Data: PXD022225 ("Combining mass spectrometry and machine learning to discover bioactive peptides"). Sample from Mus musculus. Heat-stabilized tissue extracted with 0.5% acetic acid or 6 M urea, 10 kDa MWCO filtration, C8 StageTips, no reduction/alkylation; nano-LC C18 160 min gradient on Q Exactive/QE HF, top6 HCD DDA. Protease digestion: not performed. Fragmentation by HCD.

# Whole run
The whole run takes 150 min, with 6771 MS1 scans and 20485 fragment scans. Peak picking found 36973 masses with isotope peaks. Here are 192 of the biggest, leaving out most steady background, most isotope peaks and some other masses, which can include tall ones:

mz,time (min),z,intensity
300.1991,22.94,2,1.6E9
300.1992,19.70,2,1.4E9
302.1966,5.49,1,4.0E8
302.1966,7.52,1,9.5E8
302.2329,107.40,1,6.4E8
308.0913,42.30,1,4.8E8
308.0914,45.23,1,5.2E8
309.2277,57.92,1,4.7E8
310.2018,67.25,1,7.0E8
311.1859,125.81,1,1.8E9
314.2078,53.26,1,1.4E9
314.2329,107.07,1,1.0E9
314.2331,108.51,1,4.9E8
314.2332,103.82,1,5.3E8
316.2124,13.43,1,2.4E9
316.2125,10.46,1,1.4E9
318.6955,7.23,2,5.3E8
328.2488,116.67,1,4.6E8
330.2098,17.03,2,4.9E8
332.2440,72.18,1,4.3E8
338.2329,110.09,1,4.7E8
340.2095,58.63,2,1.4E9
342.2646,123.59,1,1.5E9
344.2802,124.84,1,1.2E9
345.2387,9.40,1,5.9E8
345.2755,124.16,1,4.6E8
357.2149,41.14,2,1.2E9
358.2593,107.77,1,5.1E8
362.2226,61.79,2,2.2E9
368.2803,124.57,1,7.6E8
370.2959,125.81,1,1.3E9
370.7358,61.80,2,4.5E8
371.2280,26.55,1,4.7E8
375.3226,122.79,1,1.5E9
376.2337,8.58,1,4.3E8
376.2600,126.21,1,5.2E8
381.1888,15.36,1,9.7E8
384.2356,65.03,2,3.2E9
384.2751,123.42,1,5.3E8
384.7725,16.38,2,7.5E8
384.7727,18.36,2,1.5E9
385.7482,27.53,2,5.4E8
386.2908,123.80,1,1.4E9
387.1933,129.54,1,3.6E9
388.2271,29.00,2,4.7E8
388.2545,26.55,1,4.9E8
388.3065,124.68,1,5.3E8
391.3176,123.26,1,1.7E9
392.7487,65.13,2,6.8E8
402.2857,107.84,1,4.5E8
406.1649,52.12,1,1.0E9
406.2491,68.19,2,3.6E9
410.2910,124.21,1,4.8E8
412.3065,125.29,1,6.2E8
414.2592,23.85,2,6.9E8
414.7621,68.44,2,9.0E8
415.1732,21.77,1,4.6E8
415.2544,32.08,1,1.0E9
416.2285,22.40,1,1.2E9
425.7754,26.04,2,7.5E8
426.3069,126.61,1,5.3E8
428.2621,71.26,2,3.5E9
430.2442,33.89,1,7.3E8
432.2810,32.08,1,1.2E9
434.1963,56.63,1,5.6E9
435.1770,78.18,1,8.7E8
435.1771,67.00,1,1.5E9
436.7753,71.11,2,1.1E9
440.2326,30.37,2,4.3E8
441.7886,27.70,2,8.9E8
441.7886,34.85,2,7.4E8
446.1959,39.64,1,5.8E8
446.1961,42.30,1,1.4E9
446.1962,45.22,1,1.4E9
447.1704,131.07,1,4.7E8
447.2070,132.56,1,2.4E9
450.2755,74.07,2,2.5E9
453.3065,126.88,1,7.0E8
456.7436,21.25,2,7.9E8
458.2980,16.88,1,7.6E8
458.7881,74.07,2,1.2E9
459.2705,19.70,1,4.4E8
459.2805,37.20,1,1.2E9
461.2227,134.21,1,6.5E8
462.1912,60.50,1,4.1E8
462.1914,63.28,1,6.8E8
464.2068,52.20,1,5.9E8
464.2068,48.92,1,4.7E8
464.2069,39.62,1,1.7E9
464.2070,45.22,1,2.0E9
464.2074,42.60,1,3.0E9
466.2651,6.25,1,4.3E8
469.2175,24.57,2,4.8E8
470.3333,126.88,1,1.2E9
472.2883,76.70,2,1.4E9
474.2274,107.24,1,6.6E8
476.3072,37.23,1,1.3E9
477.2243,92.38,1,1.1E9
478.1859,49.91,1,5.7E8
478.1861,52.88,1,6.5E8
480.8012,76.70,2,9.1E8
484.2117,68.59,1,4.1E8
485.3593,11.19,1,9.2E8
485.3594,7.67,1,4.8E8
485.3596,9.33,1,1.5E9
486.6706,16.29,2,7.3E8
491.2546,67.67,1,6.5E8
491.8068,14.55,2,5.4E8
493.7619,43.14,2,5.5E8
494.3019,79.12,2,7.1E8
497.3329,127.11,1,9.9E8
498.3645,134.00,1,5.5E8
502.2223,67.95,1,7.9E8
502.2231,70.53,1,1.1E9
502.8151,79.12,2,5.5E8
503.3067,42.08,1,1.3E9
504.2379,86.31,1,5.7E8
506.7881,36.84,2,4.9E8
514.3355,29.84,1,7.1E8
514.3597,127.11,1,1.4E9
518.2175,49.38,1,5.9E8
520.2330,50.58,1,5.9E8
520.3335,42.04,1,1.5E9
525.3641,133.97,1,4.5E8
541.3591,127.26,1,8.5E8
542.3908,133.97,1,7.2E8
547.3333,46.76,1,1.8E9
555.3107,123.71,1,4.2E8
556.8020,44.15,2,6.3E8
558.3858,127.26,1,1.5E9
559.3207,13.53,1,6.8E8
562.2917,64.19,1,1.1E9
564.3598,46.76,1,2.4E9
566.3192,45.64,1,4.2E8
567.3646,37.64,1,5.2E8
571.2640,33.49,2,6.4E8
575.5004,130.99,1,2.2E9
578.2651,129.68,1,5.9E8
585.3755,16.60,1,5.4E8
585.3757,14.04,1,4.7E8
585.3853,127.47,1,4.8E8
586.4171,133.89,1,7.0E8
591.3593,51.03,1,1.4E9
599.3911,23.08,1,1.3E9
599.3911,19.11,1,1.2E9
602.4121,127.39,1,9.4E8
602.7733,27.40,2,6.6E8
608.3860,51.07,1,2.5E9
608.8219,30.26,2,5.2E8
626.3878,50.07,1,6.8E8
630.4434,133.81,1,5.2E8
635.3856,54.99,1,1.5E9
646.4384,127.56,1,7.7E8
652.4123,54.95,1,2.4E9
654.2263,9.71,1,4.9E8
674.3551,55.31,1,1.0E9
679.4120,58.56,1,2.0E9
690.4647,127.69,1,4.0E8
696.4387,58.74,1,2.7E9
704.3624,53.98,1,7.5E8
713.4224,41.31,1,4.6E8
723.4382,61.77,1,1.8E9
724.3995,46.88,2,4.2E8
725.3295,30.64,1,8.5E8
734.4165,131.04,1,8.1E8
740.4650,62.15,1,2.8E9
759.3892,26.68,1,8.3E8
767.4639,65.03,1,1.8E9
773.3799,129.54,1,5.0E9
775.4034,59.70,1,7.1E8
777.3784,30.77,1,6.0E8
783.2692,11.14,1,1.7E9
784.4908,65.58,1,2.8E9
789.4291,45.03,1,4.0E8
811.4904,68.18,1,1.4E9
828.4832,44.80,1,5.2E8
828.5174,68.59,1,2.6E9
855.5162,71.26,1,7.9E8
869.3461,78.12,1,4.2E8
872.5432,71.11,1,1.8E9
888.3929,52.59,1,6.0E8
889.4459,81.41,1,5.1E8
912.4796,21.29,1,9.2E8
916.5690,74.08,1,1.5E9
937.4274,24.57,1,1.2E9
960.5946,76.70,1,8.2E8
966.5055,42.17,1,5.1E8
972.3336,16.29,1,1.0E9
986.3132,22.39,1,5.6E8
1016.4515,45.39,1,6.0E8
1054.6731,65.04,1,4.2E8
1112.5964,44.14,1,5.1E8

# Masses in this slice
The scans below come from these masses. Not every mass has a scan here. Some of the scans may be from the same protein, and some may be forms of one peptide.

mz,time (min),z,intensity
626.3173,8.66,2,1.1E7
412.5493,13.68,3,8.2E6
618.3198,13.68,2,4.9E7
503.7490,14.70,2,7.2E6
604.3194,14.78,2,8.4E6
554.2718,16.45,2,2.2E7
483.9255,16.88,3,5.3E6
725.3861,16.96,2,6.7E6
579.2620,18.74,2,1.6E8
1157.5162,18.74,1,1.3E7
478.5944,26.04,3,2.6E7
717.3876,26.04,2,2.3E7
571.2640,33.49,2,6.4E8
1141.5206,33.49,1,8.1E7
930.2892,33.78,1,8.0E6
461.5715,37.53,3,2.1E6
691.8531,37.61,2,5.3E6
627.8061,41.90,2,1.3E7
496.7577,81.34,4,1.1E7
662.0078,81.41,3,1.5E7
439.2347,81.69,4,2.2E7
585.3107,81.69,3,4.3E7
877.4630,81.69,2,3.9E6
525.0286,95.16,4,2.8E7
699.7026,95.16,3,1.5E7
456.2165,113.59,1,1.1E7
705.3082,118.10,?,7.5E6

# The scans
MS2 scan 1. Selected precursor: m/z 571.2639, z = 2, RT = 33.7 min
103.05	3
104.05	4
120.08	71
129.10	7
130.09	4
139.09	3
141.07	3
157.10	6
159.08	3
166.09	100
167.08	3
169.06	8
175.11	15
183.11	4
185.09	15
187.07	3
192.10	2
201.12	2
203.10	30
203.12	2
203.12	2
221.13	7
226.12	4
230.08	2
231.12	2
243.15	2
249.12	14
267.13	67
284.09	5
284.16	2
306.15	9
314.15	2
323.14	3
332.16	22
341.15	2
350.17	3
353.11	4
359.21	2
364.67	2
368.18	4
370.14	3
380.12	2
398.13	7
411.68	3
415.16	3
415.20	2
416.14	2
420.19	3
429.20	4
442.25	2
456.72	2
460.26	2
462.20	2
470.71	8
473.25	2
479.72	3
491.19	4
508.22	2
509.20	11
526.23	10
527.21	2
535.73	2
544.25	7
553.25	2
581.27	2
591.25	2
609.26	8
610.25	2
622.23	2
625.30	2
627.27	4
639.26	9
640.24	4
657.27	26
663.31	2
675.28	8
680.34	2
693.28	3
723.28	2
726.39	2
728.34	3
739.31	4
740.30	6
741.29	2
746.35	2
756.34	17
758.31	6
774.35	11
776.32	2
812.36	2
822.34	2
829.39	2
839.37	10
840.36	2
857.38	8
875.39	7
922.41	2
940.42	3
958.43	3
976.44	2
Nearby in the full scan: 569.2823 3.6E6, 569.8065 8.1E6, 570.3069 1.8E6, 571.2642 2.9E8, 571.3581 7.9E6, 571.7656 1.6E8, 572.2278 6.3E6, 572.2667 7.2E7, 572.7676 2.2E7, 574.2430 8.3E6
Likeliest peptide: EGDNKMVTTF
Confidence: 0.99
Lower-ranked matches: none
Peaks accounted for:
104.05	M immonium
120.08	F immonium
159.08	a2
166.09	y1
169.06	b2-H2O
175.11	internal TT-CO
183.11	internal VT-H2O
185.09	internal TT-H2O
187.07	b2
201.12	internal VT
203.10	internal TT
203.12	internal MV-CO
230.08	internal DN
231.12	internal MV
243.15	internal NK
249.12	y2-H2O
267.13	y2
284.09	b3-H2O
350.17	y3-H2O
359.21	internal KMV
368.18	y3
398.13	b4-H2O
416.14	b4
429.20	b8-H2O^2+
460.26	internal KMVT
473.25	internal NKMV
479.72	b9-H2O^2+
526.23	b5-H2O
527.21	b5-NH3
657.27	b6-H2O
675.28	b6
726.39	y6
746.35	a7
756.34	b7-H2O
774.35	b7
857.38	b8-H2O
875.39	b8
958.43	b9-H2O
976.44	b9

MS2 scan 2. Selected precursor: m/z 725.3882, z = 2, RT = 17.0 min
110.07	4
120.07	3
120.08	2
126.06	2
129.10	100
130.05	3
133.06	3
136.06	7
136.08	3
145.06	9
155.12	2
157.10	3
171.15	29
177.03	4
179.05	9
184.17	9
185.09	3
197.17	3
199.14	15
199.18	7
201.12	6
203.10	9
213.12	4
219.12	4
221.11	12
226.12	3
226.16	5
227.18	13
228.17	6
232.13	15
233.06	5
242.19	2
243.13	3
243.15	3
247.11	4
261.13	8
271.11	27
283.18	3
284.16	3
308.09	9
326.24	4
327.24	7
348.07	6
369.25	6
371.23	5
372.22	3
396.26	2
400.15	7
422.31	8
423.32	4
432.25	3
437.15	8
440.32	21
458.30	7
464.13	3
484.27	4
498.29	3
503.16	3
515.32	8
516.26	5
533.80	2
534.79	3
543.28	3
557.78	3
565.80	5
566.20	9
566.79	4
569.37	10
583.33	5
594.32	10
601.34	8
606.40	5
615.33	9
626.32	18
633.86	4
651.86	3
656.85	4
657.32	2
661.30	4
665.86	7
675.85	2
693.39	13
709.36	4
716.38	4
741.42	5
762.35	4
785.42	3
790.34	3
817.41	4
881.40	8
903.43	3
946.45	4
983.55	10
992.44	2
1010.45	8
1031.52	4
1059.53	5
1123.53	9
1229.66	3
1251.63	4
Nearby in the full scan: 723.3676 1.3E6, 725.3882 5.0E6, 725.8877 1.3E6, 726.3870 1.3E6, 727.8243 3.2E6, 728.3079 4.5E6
Likeliest peptide: VVKLEGDNKM(+15.99)VTT
Confidence: 0.99
Lower-ranked matches: none
Peaks accounted for:
120.07	y1
171.15	a2
199.14	b2
203.10	y2-H2O
221.11	y2
327.24	b3
371.23	internal KLE
422.31	b4-H2O
440.32	b4
565.80	b10^2+
569.37	b5
594.32	y11-CH4SO^2+
615.33	b11^2+
626.32	y11^2+
656.85	b12-H2O^2+
665.86	b12^2+
675.85	y12^2+
693.39	prec-CH4SO^2+
709.36	y6
716.38	prec-H2O^2+
741.42	b7
817.41	y8-CH4SO
881.40	y8
946.45	y9-CH4SO
983.55	b9
992.44	y9-H2O
1010.45	y9
1059.53	y10-CH4SO
1123.53	y10
1229.66	b11
1251.63	y11

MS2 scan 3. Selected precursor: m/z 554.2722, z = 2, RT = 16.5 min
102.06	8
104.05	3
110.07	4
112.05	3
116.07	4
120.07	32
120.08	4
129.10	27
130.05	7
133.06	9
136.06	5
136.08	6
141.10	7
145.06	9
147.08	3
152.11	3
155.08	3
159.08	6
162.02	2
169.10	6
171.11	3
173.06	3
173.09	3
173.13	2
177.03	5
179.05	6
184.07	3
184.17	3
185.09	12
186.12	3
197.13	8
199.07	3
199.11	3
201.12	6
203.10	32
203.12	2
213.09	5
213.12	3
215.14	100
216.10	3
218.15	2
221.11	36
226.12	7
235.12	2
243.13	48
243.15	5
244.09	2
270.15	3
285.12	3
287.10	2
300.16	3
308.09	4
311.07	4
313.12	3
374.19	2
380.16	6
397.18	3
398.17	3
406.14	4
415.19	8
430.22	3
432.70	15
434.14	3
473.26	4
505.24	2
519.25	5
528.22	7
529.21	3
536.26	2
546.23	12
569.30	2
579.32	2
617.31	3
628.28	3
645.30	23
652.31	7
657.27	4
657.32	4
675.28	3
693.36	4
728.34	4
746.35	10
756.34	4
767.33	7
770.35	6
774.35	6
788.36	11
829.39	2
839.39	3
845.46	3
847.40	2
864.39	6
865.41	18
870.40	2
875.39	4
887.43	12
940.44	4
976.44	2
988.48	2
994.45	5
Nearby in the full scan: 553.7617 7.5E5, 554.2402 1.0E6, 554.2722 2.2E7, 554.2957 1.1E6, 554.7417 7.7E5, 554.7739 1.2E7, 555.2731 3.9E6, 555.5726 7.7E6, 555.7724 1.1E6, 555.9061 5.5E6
Relative to scan 2, this peptide measures about 342.23 Da lighter. Recurring here: scan 2's y1 and y2. Moved by the same mass: that scan's b11 to 887.43 (b8 here).
Likeliest peptide: LEGDNKMVTT
Confidence: 0.99
Lower-ranked matches: none
Peaks accounted for:
102.06	y1-H2O
104.05	M immonium
120.07	y1
145.06	internal GD-CO
173.06	internal GD
173.13	internal VT-CO
201.12	internal VT
203.10	y2-H2O
215.14	a2
221.11	y2
243.13	b2
243.15	internal NK
287.10	internal GDN
300.16	b3
374.19	internal NKM
415.19	internal GDNK
473.26	internal NKMV
579.32	y5
657.32	b6
693.36	y6
770.35	b7-H2O
788.36	b7
847.40	y8-H2O
865.41	y8
870.40	b8-NH3
887.43	b8
976.44	y9-H2O
988.48	b9
994.45	y9

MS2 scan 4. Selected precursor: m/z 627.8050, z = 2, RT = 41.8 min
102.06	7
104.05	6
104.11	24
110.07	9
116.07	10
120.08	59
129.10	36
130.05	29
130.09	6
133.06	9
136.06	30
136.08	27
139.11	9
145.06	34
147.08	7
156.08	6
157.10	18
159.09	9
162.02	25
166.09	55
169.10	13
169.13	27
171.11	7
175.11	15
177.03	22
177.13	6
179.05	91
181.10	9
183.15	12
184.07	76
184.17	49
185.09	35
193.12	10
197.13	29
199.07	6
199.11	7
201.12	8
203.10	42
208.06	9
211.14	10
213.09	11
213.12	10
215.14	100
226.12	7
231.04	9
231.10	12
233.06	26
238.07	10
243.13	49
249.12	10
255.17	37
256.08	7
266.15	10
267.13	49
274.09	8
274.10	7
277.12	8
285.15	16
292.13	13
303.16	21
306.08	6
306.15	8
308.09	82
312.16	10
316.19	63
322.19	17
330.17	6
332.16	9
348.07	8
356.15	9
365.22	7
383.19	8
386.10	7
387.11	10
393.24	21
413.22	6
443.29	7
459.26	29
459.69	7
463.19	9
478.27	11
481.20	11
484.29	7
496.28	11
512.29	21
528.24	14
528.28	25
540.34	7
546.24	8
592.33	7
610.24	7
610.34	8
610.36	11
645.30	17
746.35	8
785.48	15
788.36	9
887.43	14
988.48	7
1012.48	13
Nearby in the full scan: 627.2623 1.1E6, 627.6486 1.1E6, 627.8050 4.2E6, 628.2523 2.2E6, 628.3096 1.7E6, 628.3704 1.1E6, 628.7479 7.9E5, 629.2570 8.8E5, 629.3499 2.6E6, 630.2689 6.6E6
Relative to scan 1, this peptide measures about 113.08 Da heavier. Shared peaks include that scan's y1 and y2. Shifted by that mass: that scan's b6 to 788.36 (b7 here), b7 to 887.43 (b8 here), b8 to 988.48 (b9 here).
Likeliest peptide: LEGDNKMVTTF
Confidence: 0.85
Lower-ranked matches: none
Peaks accounted for:
102.06	E immonium
104.05	M immonium
120.08	F immonium
166.09	y1
215.14	a2
243.13	b2
249.12	y2-H2O
267.13	y2
788.36	b7
887.43	b8
988.48	b9
1012.48	y9

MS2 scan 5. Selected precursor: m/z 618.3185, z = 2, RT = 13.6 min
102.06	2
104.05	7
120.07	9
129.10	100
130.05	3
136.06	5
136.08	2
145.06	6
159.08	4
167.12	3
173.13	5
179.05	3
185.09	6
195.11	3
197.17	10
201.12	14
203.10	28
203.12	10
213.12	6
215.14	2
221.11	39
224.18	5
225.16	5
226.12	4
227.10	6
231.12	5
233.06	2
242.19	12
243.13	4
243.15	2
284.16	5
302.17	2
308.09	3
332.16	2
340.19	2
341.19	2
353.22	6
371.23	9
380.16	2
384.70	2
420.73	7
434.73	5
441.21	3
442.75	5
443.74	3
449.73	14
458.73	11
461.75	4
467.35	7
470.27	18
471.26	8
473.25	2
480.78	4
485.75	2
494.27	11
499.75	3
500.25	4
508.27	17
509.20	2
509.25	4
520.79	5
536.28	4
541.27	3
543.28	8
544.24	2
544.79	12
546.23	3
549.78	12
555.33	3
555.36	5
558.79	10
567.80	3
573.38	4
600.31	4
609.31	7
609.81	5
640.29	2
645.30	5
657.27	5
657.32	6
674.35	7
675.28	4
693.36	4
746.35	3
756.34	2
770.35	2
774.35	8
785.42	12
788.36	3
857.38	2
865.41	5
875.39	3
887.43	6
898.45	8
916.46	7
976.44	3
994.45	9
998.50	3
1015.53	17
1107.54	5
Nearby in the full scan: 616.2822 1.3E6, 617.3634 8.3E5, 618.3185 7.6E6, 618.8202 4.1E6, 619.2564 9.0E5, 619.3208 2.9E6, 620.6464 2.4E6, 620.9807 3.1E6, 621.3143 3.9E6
Compared with scan 3, this peptide measures about 128.09 Da heavier. Shared peaks include scan 3's y1, y2, y6, y8 and y9. Moved by the same mass: scan 3's b2 to 371.23 (b3 here), b6 to 785.42 (b7 here), b7 to 916.46 (b8 here), b8 to 1015.53 (b9 here).
Likeliest peptide: KLEGDNKMVTT
Confidence: 0.99
Lower-ranked matches: none
Peaks accounted for:
102.06	y1-H2O
104.05	M immonium
120.07	y1
173.13	internal VT-CO
201.12	internal VT
203.10	y2-H2O
203.12	internal MV-CO
215.14	internal LE-CO
221.11	y2
224.18	b2-H2O
225.16	b2-NH3
231.12	internal MV
242.19	b2
243.13	internal LE
243.15	internal NK
302.17	y3-H2O
332.16	internal MVT
353.22	b3-H2O
371.23	b3
384.70	b7-NH3^2+
449.73	b8-H2O^2+
458.73	b8^2+
473.25	internal NKMV
499.75	b9-NH3^2+
508.27	b9^2+
543.28	b5
549.78	b10-H2O^2+
558.79	b10^2+
609.31	prec-H2O^2+
609.81	prec-NH3^2+
640.29	b6-NH3
657.32	b6
693.36	y6
785.42	b7
865.41	y8
898.45	b8-H2O
916.46	b8
976.44	y9-H2O
994.45	y9
998.50	b9-NH3
1015.53	b9
1107.54	y10

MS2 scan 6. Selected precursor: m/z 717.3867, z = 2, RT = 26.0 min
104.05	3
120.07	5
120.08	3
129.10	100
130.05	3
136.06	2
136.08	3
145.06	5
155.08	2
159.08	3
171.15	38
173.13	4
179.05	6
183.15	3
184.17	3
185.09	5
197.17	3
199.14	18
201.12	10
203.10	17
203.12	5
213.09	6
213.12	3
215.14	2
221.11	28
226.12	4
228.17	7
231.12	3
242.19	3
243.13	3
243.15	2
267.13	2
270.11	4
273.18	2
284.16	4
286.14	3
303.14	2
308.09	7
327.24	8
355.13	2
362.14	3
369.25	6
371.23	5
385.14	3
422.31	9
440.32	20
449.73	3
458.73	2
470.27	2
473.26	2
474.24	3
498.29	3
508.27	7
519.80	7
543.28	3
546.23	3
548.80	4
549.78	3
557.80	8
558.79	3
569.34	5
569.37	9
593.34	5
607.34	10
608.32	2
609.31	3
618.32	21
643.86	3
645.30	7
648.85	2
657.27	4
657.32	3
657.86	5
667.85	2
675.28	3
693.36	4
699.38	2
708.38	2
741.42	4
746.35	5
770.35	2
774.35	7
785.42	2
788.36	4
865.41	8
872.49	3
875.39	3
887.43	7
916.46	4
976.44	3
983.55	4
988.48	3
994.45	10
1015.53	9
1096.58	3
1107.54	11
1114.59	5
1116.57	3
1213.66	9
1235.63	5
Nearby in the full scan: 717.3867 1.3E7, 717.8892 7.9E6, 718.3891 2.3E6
Compared with scan 2, this peptide measures about 16.00 Da lighter. Recurring here: scan 2's b2, b3, b4, b5, b7, b9, y1 and y2. Moved by the same mass, divided by the ion's charge: scan 2's b10^2+ to 557.80, b11 to 1213.66, b11^2+ to 607.34, b12^2+ to 657.86, y6 to 693.36.
Likeliest peptide: VVKLEGDNKMVTT
Confidence: 0.99
Lower-ranked matches: none
Peaks accounted for:
104.05	M immonium
120.07	y1
171.15	a2
173.13	internal VT-CO
199.14	b2
201.12	internal VT
203.10	y2-H2O
203.12	internal MV-CO
215.14	internal LE-CO
221.11	y2
228.17	internal VK
231.12	internal MV
242.19	internal KL
243.13	internal LE
243.15	internal NK
327.24	b3
371.23	internal KLE
422.31	b4-H2O
440.32	b4
473.26	internal NKMV
548.80	b10-H2O^2+
557.80	b10^2+
569.37	b5
607.34	b11^2+
609.31	y11-H2O^2+
618.32	y11^2+
648.85	b12-H2O^2+
657.86	b12^2+
667.85	y12^2+
693.36	y6
708.38	prec-H2O^2+
741.42	b7
865.41	y8
976.44	y9-H2O
983.55	b9
994.45	y9
1096.58	b10-H2O
1107.54	y10
1114.59	b10
1213.66	b11
1235.63	y11

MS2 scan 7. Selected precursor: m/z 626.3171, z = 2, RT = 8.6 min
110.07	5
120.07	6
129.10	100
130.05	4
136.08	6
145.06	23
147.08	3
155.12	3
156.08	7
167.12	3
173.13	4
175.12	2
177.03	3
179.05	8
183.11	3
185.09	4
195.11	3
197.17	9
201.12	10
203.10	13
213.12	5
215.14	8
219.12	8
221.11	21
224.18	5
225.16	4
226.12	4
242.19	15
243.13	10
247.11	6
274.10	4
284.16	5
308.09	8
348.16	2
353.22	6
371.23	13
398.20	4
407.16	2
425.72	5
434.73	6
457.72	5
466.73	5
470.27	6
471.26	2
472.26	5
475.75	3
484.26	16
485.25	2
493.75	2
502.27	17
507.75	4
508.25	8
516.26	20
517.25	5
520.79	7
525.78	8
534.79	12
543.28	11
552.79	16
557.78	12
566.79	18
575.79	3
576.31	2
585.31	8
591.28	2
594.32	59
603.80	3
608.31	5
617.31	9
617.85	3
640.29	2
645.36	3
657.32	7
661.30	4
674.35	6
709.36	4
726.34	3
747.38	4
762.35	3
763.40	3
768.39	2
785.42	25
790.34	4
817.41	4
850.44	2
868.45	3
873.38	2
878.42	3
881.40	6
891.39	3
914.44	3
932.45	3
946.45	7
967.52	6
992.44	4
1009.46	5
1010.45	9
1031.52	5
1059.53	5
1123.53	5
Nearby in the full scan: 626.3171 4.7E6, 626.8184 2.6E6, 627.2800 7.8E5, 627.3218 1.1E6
Relative to scan 5, this peptide measures about 16.00 Da heavier. Recurring here: scan 5's b2, b3, b5, b6, b7, y1 and y2. Moved by the same mass, divided by the ion's charge: scan 5's b8 to 932.45, b8^2+ to 466.73, b9 to 1031.52, b9^2+ to 516.26, b10^2+ to 566.79.
Likeliest peptide: KLEGDNKM(+15.99)VTT
Confidence: 0.99
Lower-ranked matches: none
Peaks accounted for:
120.07	y1
203.10	y2-H2O
221.11	y2
224.18	b2-H2O
225.16	b2-NH3
242.19	b2
348.16	internal M(+15.99)VT
353.22	b3-H2O
371.23	b3
457.72	b8-H2O^2+
466.73	b8^2+
507.75	b9-NH3^2+
516.26	b9^2+
543.28	b5
557.78	b10-H2O^2+
566.79	b10^2+
594.32	prec-CH4SO^2+
617.31	prec-H2O^2+
640.29	b6-NH3
645.36	y6-CH4SO
657.32	b6
709.36	y6
768.39	b7-NH3
785.42	b7
817.41	y8-CH4SO
868.45	b8-CH4SO
881.40	y8
914.44	b8-H2O
932.45	b8
946.45	y9-CH4SO
967.52	b9-CH4SO
992.44	y9-H2O
1010.45	y9
1031.52	b9
1059.53	y10-CH4SO
1123.53	y10

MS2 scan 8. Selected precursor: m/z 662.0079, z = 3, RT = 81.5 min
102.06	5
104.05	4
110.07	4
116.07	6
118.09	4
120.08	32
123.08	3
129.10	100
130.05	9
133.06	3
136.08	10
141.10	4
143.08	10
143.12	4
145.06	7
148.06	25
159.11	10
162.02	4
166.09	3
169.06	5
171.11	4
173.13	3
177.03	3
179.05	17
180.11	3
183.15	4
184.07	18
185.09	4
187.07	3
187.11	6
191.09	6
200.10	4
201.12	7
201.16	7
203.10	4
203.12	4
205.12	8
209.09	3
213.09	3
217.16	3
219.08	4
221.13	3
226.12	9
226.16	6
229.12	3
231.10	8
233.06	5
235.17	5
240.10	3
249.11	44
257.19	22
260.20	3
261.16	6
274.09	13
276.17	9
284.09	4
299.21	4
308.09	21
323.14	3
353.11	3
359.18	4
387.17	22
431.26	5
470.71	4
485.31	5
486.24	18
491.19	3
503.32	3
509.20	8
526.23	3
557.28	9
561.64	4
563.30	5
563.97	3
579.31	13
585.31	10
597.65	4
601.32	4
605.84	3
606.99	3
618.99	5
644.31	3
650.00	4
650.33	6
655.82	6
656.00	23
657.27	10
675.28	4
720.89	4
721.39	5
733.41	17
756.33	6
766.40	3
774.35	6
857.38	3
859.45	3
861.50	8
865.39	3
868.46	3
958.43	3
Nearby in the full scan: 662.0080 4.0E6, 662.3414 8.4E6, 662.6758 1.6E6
Compared with scan 1, this peptide measures about 842.49 Da heavier. The peaks in common include that scan's b2, b6 and b7.
Likeliest peptide: EGDNKMVTTFKGIKSVTE
Confidence: 0.99
Lower-ranked matches: none
Peaks accounted for:
102.06	a1
104.05	M immonium
120.08	F immonium
130.05	y1-H2O
148.06	y1
169.06	b2-H2O
187.07	b2
231.10	y2-H2O
249.11	y2
284.09	b3-H2O
299.21	internal KGI
431.26	y8^2+
526.23	b5-H2O
561.64	y15^3+
563.30	y5
605.84	y11^2+
618.99	y17^3+
656.00	prec-H2O^3+
657.27	b6-H2O
675.28	b6
720.89	y13^2+
721.39	y13^2+ isotope
733.41	y7
756.33	b7-H2O
766.40	b14-H2O^2+
774.35	b7
857.38	b8-H2O
859.45	b16-H2O^2+
861.50	y8
868.46	b16^2+
958.43	b9-H2O

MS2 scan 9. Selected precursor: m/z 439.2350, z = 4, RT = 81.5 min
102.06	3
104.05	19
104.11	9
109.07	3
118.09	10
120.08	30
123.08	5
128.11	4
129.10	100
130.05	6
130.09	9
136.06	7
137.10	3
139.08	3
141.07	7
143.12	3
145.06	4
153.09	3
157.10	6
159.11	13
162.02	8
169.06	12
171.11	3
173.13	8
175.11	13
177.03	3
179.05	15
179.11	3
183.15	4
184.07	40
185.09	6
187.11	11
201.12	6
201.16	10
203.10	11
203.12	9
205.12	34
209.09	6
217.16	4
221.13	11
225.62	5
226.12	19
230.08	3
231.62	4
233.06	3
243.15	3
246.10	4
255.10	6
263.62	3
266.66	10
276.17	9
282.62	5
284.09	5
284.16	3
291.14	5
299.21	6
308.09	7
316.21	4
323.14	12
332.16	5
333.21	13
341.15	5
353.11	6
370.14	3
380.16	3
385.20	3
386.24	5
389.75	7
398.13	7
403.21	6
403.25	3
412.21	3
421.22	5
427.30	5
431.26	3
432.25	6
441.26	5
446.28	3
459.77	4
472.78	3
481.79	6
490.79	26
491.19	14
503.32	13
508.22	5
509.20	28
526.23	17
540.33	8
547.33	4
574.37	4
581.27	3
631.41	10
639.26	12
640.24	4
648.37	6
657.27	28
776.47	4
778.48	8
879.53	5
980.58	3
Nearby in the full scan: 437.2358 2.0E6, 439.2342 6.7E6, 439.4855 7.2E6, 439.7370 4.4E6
Against scan 8, this peptide measures about 230.09 Da lighter. Moved by the same mass, divided by the ion's charge: that scan's y5 to 333.21 (y3 here), y7 to 503.32 (y5 here), y8 to 631.41 (y6 here), y8^2+ to 316.21 (y6^2+ here), y11^2+ to 490.79 (y9^2+ here).
Likeliest peptide: EGDNKMVTTFKGIKSV
Confidence: 0.99
Lower-ranked matches: none
Peaks accounted for:
102.06	a1
104.05	M immonium
118.09	y1
120.08	F immonium
169.06	b2-H2O
187.11	y2-H2O
205.12	y2
263.62	b5-H2O^2+
284.09	b3-H2O
299.21	internal KGI
316.21	y6^2+
333.21	y3
386.24	internal GIKS
389.75	y7^2+
398.13	b4-H2O
427.30	internal KGIK
431.26	y8-H2O^2+
446.28	internal FKGI
481.79	y9-H2O^2+
490.79	y9^2+
503.32	y5
526.23	b5-H2O
540.33	y10^2+
631.41	y6
657.27	b6-H2O
778.48	y7
879.53	y8
980.58	y9

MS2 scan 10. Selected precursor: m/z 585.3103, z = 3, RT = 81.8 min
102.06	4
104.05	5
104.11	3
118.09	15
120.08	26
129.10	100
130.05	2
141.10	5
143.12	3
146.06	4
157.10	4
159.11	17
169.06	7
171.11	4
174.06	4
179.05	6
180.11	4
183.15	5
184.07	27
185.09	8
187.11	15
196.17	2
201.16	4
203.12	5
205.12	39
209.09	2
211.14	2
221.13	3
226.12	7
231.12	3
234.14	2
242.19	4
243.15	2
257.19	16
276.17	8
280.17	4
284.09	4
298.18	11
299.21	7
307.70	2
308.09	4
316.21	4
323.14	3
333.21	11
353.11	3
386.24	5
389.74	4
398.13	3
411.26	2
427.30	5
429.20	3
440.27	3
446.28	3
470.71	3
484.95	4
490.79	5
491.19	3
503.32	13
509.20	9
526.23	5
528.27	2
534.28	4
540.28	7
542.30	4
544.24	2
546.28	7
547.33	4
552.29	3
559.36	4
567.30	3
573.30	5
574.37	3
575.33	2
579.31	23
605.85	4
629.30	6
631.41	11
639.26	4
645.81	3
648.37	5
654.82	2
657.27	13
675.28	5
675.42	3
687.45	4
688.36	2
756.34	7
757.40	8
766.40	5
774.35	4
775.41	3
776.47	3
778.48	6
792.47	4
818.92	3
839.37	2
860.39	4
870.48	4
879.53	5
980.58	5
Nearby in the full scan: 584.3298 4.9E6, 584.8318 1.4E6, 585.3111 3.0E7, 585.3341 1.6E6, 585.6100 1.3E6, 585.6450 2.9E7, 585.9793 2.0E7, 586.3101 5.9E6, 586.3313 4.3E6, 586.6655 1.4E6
The same neutral mass as scan 9, at another charge and at about the same time. Recurring here: that scan's y5, y6, y6^2+, y7, y7^2+, y8, y9 and y9^2+.
Likeliest peptide: EGDNKMVTTFKGIKSV
Confidence: 0.99
Lower-ranked matches: none
Peaks accounted for:
102.06	a1
104.05	M immonium
118.09	y1
120.08	F immonium
169.06	b2-H2O
187.11	y2-H2O
205.12	y2
284.09	b3-H2O
299.21	internal KGI
307.70	y6-NH3^2+
316.21	y6^2+
333.21	y3
386.24	internal GIKS
389.74	y7^2+
398.13	b4-H2O
427.30	internal KGIK
429.20	b8-H2O^2+
440.27	y8^2+
446.28	internal FKGI
484.95	y13^3+
490.79	y9^2+
503.32	y5
526.23	b5-H2O
542.30	y15^3+
544.24	b5
579.31	prec-H2O^3+
605.85	y11^2+
631.41	y6
645.81	b12-H2O^2+
654.82	b12^2+
657.27	b6-H2O
675.28	b6
756.34	b7-H2O
766.40	b14-H2O^2+
774.35	b7
775.41	b14^2+
778.48	y7
818.92	b15^2+
879.53	y8
980.58	y9

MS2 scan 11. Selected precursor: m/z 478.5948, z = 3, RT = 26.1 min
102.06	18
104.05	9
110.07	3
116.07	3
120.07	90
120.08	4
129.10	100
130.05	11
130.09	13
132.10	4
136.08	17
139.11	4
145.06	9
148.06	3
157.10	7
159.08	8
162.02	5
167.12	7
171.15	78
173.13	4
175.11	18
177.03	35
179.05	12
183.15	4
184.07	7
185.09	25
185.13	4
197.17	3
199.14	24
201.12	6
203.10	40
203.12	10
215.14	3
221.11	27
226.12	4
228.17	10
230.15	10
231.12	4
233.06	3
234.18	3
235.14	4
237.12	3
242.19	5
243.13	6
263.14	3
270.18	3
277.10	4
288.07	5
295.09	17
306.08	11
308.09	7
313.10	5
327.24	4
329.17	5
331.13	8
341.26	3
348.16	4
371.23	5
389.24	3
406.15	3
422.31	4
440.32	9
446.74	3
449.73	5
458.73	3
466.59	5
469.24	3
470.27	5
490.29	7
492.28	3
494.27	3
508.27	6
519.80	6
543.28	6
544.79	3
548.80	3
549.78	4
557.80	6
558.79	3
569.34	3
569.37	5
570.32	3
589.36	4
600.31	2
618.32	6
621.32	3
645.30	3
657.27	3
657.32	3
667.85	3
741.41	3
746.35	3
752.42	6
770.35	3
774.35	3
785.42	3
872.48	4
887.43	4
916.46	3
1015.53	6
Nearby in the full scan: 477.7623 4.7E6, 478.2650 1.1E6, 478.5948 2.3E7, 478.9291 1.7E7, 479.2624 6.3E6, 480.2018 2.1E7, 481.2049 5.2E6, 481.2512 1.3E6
Same neutral mass as scan 6, in a different charge state and at about the same time. The peaks in common include scan 6's b4, b5, b7, b10^2+, y1, y2, y11^2+ and y12^2+.
Likeliest peptide: VVKLEGDNKMVTT
Confidence: 0.99
Lower-ranked matches: none
Peaks accounted for:
102.06	y1-H2O
104.05	M immonium
120.07	y1
171.15	a2
199.14	b2
203.10	y2-H2O
221.11	y2
327.24	b3
341.26	internal VKL
371.23	internal KLE
422.31	b4-H2O
440.32	b4
492.28	b9^2+
548.80	b10-H2O^2+
557.80	b10^2+
569.37	b5
618.32	y11^2+
667.85	y12^2+
741.41	b7
Probably co-isolated: TTYVTKEL (2+, m/z 477.76): y1 132.10, y3 389.24, y4 490.29, y5 589.36, y6 752.42

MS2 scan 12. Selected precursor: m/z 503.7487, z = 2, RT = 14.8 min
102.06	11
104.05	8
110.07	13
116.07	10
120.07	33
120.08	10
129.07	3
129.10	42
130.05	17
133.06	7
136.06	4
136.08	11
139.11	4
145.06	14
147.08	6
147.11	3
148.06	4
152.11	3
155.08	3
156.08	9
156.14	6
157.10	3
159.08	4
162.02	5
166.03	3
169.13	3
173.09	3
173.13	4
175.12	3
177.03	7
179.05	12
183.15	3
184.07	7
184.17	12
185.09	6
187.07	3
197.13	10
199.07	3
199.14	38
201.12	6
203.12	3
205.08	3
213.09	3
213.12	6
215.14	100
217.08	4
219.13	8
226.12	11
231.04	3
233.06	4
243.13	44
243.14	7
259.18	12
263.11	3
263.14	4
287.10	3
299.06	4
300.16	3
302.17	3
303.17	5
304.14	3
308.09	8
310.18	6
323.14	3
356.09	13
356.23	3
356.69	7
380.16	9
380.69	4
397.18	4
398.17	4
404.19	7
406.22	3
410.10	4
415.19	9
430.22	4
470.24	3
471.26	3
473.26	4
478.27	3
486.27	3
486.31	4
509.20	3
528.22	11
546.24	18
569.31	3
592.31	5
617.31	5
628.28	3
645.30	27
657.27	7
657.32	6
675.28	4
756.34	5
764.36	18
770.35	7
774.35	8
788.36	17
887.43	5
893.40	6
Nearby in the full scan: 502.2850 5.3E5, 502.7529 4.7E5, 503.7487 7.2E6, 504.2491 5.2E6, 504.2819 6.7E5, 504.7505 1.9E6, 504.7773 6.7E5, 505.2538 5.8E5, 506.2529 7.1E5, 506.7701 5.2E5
Against scan 3, the neutral mass is about 101.05 Da lighter. Recurring here: that scan's b2, b3, b6, b7, b8 and y1. Moved by the same mass: that scan's y5 to 478.27 (y4 here), y6 to 592.31 (y5 here), y8 to 764.36 (y7 here), y9 to 893.40 (y8 here).
Likeliest peptide: LEGDNKMVT
Confidence: 0.99
Lower-ranked matches: none
Peaks accounted for:
102.06	y1-H2O
104.05	M immonium
120.07	y1
201.12	y2-H2O
215.14	a2
219.13	y2
243.13	b2
287.10	internal GDN
300.16	b3
415.19	internal GDNK
473.26	internal NKMV
478.27	y4
592.31	y5
657.32	b6
764.36	y7
770.35	b7-H2O
788.36	b7
887.43	b8
893.40	y8

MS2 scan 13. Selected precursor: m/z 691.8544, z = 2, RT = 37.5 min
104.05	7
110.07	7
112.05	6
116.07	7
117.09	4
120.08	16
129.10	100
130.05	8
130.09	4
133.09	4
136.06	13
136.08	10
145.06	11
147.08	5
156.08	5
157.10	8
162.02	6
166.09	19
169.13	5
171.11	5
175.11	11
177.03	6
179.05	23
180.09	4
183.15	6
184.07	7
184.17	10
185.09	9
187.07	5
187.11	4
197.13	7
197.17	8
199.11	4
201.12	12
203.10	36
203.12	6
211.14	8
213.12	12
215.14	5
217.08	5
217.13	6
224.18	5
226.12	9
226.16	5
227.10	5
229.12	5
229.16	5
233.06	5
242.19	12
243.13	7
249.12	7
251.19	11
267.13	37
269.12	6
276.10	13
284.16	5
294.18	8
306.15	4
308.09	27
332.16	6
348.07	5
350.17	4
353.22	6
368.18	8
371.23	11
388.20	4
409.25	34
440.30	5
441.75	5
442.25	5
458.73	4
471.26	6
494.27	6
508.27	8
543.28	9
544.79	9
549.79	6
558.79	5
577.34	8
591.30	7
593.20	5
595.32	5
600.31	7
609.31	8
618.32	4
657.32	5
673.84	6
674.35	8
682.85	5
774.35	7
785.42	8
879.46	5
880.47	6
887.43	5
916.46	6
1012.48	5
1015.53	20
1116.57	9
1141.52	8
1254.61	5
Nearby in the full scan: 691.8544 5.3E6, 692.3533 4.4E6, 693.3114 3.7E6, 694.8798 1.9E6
Against scan 4, the neutral mass is about 128.10 Da heavier. Recurring here: that scan's y1, y2 and y9. Shifted by that mass: that scan's b2 to 371.23 (b3 here), b7 to 916.46 (b8 here), b8 to 1015.53 (b9 here), b9 to 1116.57 (b10 here).
Likeliest peptide: KLEGDNKMVTTF
Confidence: 0.99
Lower-ranked matches: none
Peaks accounted for:
104.05	M immonium
120.08	F immonium
166.09	y1
224.18	b2-H2O
242.19	b2
249.12	y2-H2O
267.13	y2
332.16	internal MVT
350.17	y3-H2O
353.22	b3-H2O
368.18	y3
371.23	b3
458.73	b8^2+
508.27	b9^2+
543.28	b5
549.79	b10-H2O^2+
558.79	b10^2+
600.31	b11-H2O^2+
609.31	b11^2+
657.32	b6
682.85	prec-H2O^2+
785.42	b7
916.46	b8
1012.48	y9
1015.53	b9
1116.57	b10
1141.52	y10
1254.61	y11

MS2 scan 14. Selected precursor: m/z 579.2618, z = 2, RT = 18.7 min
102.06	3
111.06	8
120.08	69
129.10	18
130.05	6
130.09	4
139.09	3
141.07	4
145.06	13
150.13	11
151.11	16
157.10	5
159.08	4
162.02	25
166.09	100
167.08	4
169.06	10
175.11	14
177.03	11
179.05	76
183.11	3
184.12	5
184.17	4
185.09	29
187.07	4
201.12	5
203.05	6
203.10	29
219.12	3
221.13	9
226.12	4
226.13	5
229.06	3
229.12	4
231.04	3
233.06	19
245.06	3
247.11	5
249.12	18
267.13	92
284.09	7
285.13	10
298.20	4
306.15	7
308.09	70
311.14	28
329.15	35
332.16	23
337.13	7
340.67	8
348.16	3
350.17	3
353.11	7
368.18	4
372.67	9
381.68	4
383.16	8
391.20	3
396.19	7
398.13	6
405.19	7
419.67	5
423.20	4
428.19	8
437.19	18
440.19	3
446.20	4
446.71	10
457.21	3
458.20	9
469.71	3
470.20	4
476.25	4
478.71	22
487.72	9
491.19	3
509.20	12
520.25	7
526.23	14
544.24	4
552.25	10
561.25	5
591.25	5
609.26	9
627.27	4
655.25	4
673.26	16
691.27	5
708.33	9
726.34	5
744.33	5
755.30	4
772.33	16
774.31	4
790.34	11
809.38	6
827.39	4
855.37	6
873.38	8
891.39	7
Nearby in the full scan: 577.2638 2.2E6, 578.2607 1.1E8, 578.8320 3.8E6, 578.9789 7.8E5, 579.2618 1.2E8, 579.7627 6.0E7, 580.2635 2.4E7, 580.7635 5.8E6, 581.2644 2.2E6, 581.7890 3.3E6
Compared with scan 1, the neutral mass is about 16.00 Da heavier. Recurring here: that scan's b2, y1, y2 and y3. Shifted by that mass: that scan's b6 to 691.27, b7 to 790.34, b8 to 891.39.
Likeliest peptide: EGDNKM(+15.99)VTTF
Confidence: 0.99
Lower-ranked matches: none
Peaks accounted for:
102.06	a1
120.08	F immonium
159.08	a2
166.09	y1
169.06	b2-H2O
187.07	b2
249.12	y2-H2O
267.13	y2
284.09	b3-H2O
337.13	b6-H2O^2+
348.16	internal M(+15.99)VT
350.17	y3-H2O
368.18	y3
398.13	b4-H2O
437.19	b8-H2O^2+
446.20	b8^2+
476.25	internal KM(+15.99)VT
487.72	b9-H2O^2+
526.23	b5-H2O
544.24	b5
627.27	b6-CH4SO
673.26	b6-H2O
691.27	b6
726.34	b7-CH4SO
772.33	b7-H2O
790.34	b7
827.39	b8-CH4SO
873.38	b8-H2O
891.39	b8

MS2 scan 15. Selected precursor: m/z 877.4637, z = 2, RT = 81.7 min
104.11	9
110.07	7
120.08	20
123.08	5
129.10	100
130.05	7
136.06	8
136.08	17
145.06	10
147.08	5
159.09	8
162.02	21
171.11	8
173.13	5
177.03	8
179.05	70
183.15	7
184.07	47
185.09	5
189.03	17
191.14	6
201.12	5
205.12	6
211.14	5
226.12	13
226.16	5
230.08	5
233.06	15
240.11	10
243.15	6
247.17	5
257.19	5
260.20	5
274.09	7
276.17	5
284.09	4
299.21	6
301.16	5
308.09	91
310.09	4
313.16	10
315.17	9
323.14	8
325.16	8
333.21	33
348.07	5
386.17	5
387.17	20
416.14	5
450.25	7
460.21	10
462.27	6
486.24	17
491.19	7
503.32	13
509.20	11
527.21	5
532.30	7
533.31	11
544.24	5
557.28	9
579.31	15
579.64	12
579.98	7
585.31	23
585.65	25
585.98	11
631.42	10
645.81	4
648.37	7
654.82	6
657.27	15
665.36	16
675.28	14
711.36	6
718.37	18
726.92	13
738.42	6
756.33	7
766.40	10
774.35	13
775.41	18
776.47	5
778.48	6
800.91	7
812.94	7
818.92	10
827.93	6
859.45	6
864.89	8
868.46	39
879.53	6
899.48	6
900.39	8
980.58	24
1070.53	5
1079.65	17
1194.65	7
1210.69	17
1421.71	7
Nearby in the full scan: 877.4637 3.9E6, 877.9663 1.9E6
The same neutral mass as scan 9, in a different charge state and at about the same time. Shared peaks include that scan's y2, y3, y5, y6, y7, y8 and y9.
Likeliest peptide: EGDNKMVTTFKGIKSV
Confidence: 0.99
Lower-ranked matches: none
Peaks accounted for:
120.08	F immonium
205.12	y2
284.09	b3-H2O
299.21	internal KGI
333.21	y3
416.14	b4
503.32	y5
527.21	b5-NH3
544.24	b5
631.42	y6
645.81	b12-H2O^2+
654.82	b12^2+
657.27	b6-H2O
675.28	b6
711.36	b13^2+
726.92	y13^2+
756.33	b7-H2O
766.40	b14-H2O^2+
774.35	b7
775.41	b14^2+
778.48	y7
812.94	y15^2+
818.92	b15^2+
868.46	prec-H2O^2+
879.53	y8
980.58	y9
1079.65	y10
1210.69	y11
1421.71	b13

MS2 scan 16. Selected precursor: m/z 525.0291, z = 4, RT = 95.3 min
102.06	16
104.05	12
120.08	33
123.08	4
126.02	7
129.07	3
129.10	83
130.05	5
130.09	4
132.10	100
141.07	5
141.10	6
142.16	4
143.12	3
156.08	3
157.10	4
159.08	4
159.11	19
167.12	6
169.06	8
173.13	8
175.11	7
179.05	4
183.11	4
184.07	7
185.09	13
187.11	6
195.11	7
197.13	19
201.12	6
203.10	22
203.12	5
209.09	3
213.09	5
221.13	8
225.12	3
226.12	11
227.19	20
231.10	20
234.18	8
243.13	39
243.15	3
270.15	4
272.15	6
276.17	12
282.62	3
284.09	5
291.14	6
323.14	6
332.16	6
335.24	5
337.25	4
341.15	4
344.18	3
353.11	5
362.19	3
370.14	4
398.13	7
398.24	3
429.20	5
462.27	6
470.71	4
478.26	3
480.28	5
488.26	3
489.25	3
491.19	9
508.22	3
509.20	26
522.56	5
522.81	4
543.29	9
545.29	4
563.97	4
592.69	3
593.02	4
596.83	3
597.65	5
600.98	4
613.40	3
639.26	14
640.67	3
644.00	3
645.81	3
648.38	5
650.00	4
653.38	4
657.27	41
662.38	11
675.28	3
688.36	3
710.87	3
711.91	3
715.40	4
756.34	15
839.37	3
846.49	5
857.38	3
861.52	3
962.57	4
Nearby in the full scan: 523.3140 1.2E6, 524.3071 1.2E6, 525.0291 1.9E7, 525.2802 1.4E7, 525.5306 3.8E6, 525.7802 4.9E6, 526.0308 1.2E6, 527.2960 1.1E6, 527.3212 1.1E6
Compared with scan 8, the neutral mass is about 113.09 Da heavier. Shared peaks include scan 8's b6. Moved by the same mass, divided by the ion's charge: scan 8's y2 to 362.19 (y3 here), y7 to 846.49 (y8 here), y11^2+ to 662.38 (y12^2+ here).
Likeliest peptide: EGDNKMVTTFKGIKSVTEL
Confidence: 0.90
Lower-ranked matches: none
Peaks accounted for:
102.06	a1
104.05	M immonium
120.08	F immonium
132.10	y1
159.08	a2
169.06	b2-H2O
243.13	y2-H2O
284.09	b3-H2O
344.18	y3-H2O
362.19	y3
398.13	b4-H2O
429.20	b8-H2O^2+
478.26	internal TTFK
645.81	b12-H2O^2+
653.38	y12-H2O^2+
657.27	b6-H2O
662.38	y12^2+
675.28	b6
711.91	y13^2+
756.34	b7-H2O
846.49	y8
857.38	b8-H2O

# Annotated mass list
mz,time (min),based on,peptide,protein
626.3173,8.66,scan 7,KLEGDNKM(+15.99)VTT,Fabp1
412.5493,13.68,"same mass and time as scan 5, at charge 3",KLEGDNKMVTT,Fabp1
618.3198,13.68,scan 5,KLEGDNKMVTT,Fabp1
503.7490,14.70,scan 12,LEGDNKMVT,Fabp1
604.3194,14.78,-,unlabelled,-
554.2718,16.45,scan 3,LEGDNKMVTT,Fabp1
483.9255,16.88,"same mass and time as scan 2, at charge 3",VVKLEGDNKM(+15.99)VTT,Fabp1
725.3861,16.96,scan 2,VVKLEGDNKM(+15.99)VTT,Fabp1
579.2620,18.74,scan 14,EGDNKM(+15.99)VTTF,Fabp1
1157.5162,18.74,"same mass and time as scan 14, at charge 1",EGDNKM(+15.99)VTTF,Fabp1
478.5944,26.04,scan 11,VVKLEGDNKMVTT,Fabp1
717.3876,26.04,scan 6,VVKLEGDNKMVTT,Fabp1
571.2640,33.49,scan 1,EGDNKMVTTF,Fabp1
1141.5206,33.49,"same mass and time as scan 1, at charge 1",EGDNKMVTTF,Fabp1
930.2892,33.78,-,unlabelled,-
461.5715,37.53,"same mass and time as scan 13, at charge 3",KLEGDNKMVTTF,Fabp1
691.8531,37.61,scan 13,KLEGDNKMVTTF,Fabp1
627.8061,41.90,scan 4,LEGDNKMVTTF,Fabp1
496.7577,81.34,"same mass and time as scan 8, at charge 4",EGDNKMVTTFKGIKSVTE,Fabp1
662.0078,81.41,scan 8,EGDNKMVTTFKGIKSVTE,Fabp1
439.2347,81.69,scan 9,EGDNKMVTTFKGIKSV,Fabp1
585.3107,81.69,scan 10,EGDNKMVTTFKGIKSV,Fabp1
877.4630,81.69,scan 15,EGDNKMVTTFKGIKSV,Fabp1
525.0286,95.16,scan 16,EGDNKMVTTFKGIKSVTEL,Fabp1
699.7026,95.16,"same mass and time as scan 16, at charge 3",EGDNKMVTTFKGIKSVTEL,Fabp1
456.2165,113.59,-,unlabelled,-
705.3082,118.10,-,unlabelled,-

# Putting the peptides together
- Scans 1, 2, 3, 4, 5, 6, 7, 8, 9, 10, 11, 12, 13, 14, 15 and 16: 10 peptides of Fatty acid-binding protein, liver (Fabp1, P12710). These scans cover residues 82-104 of its 127 residues.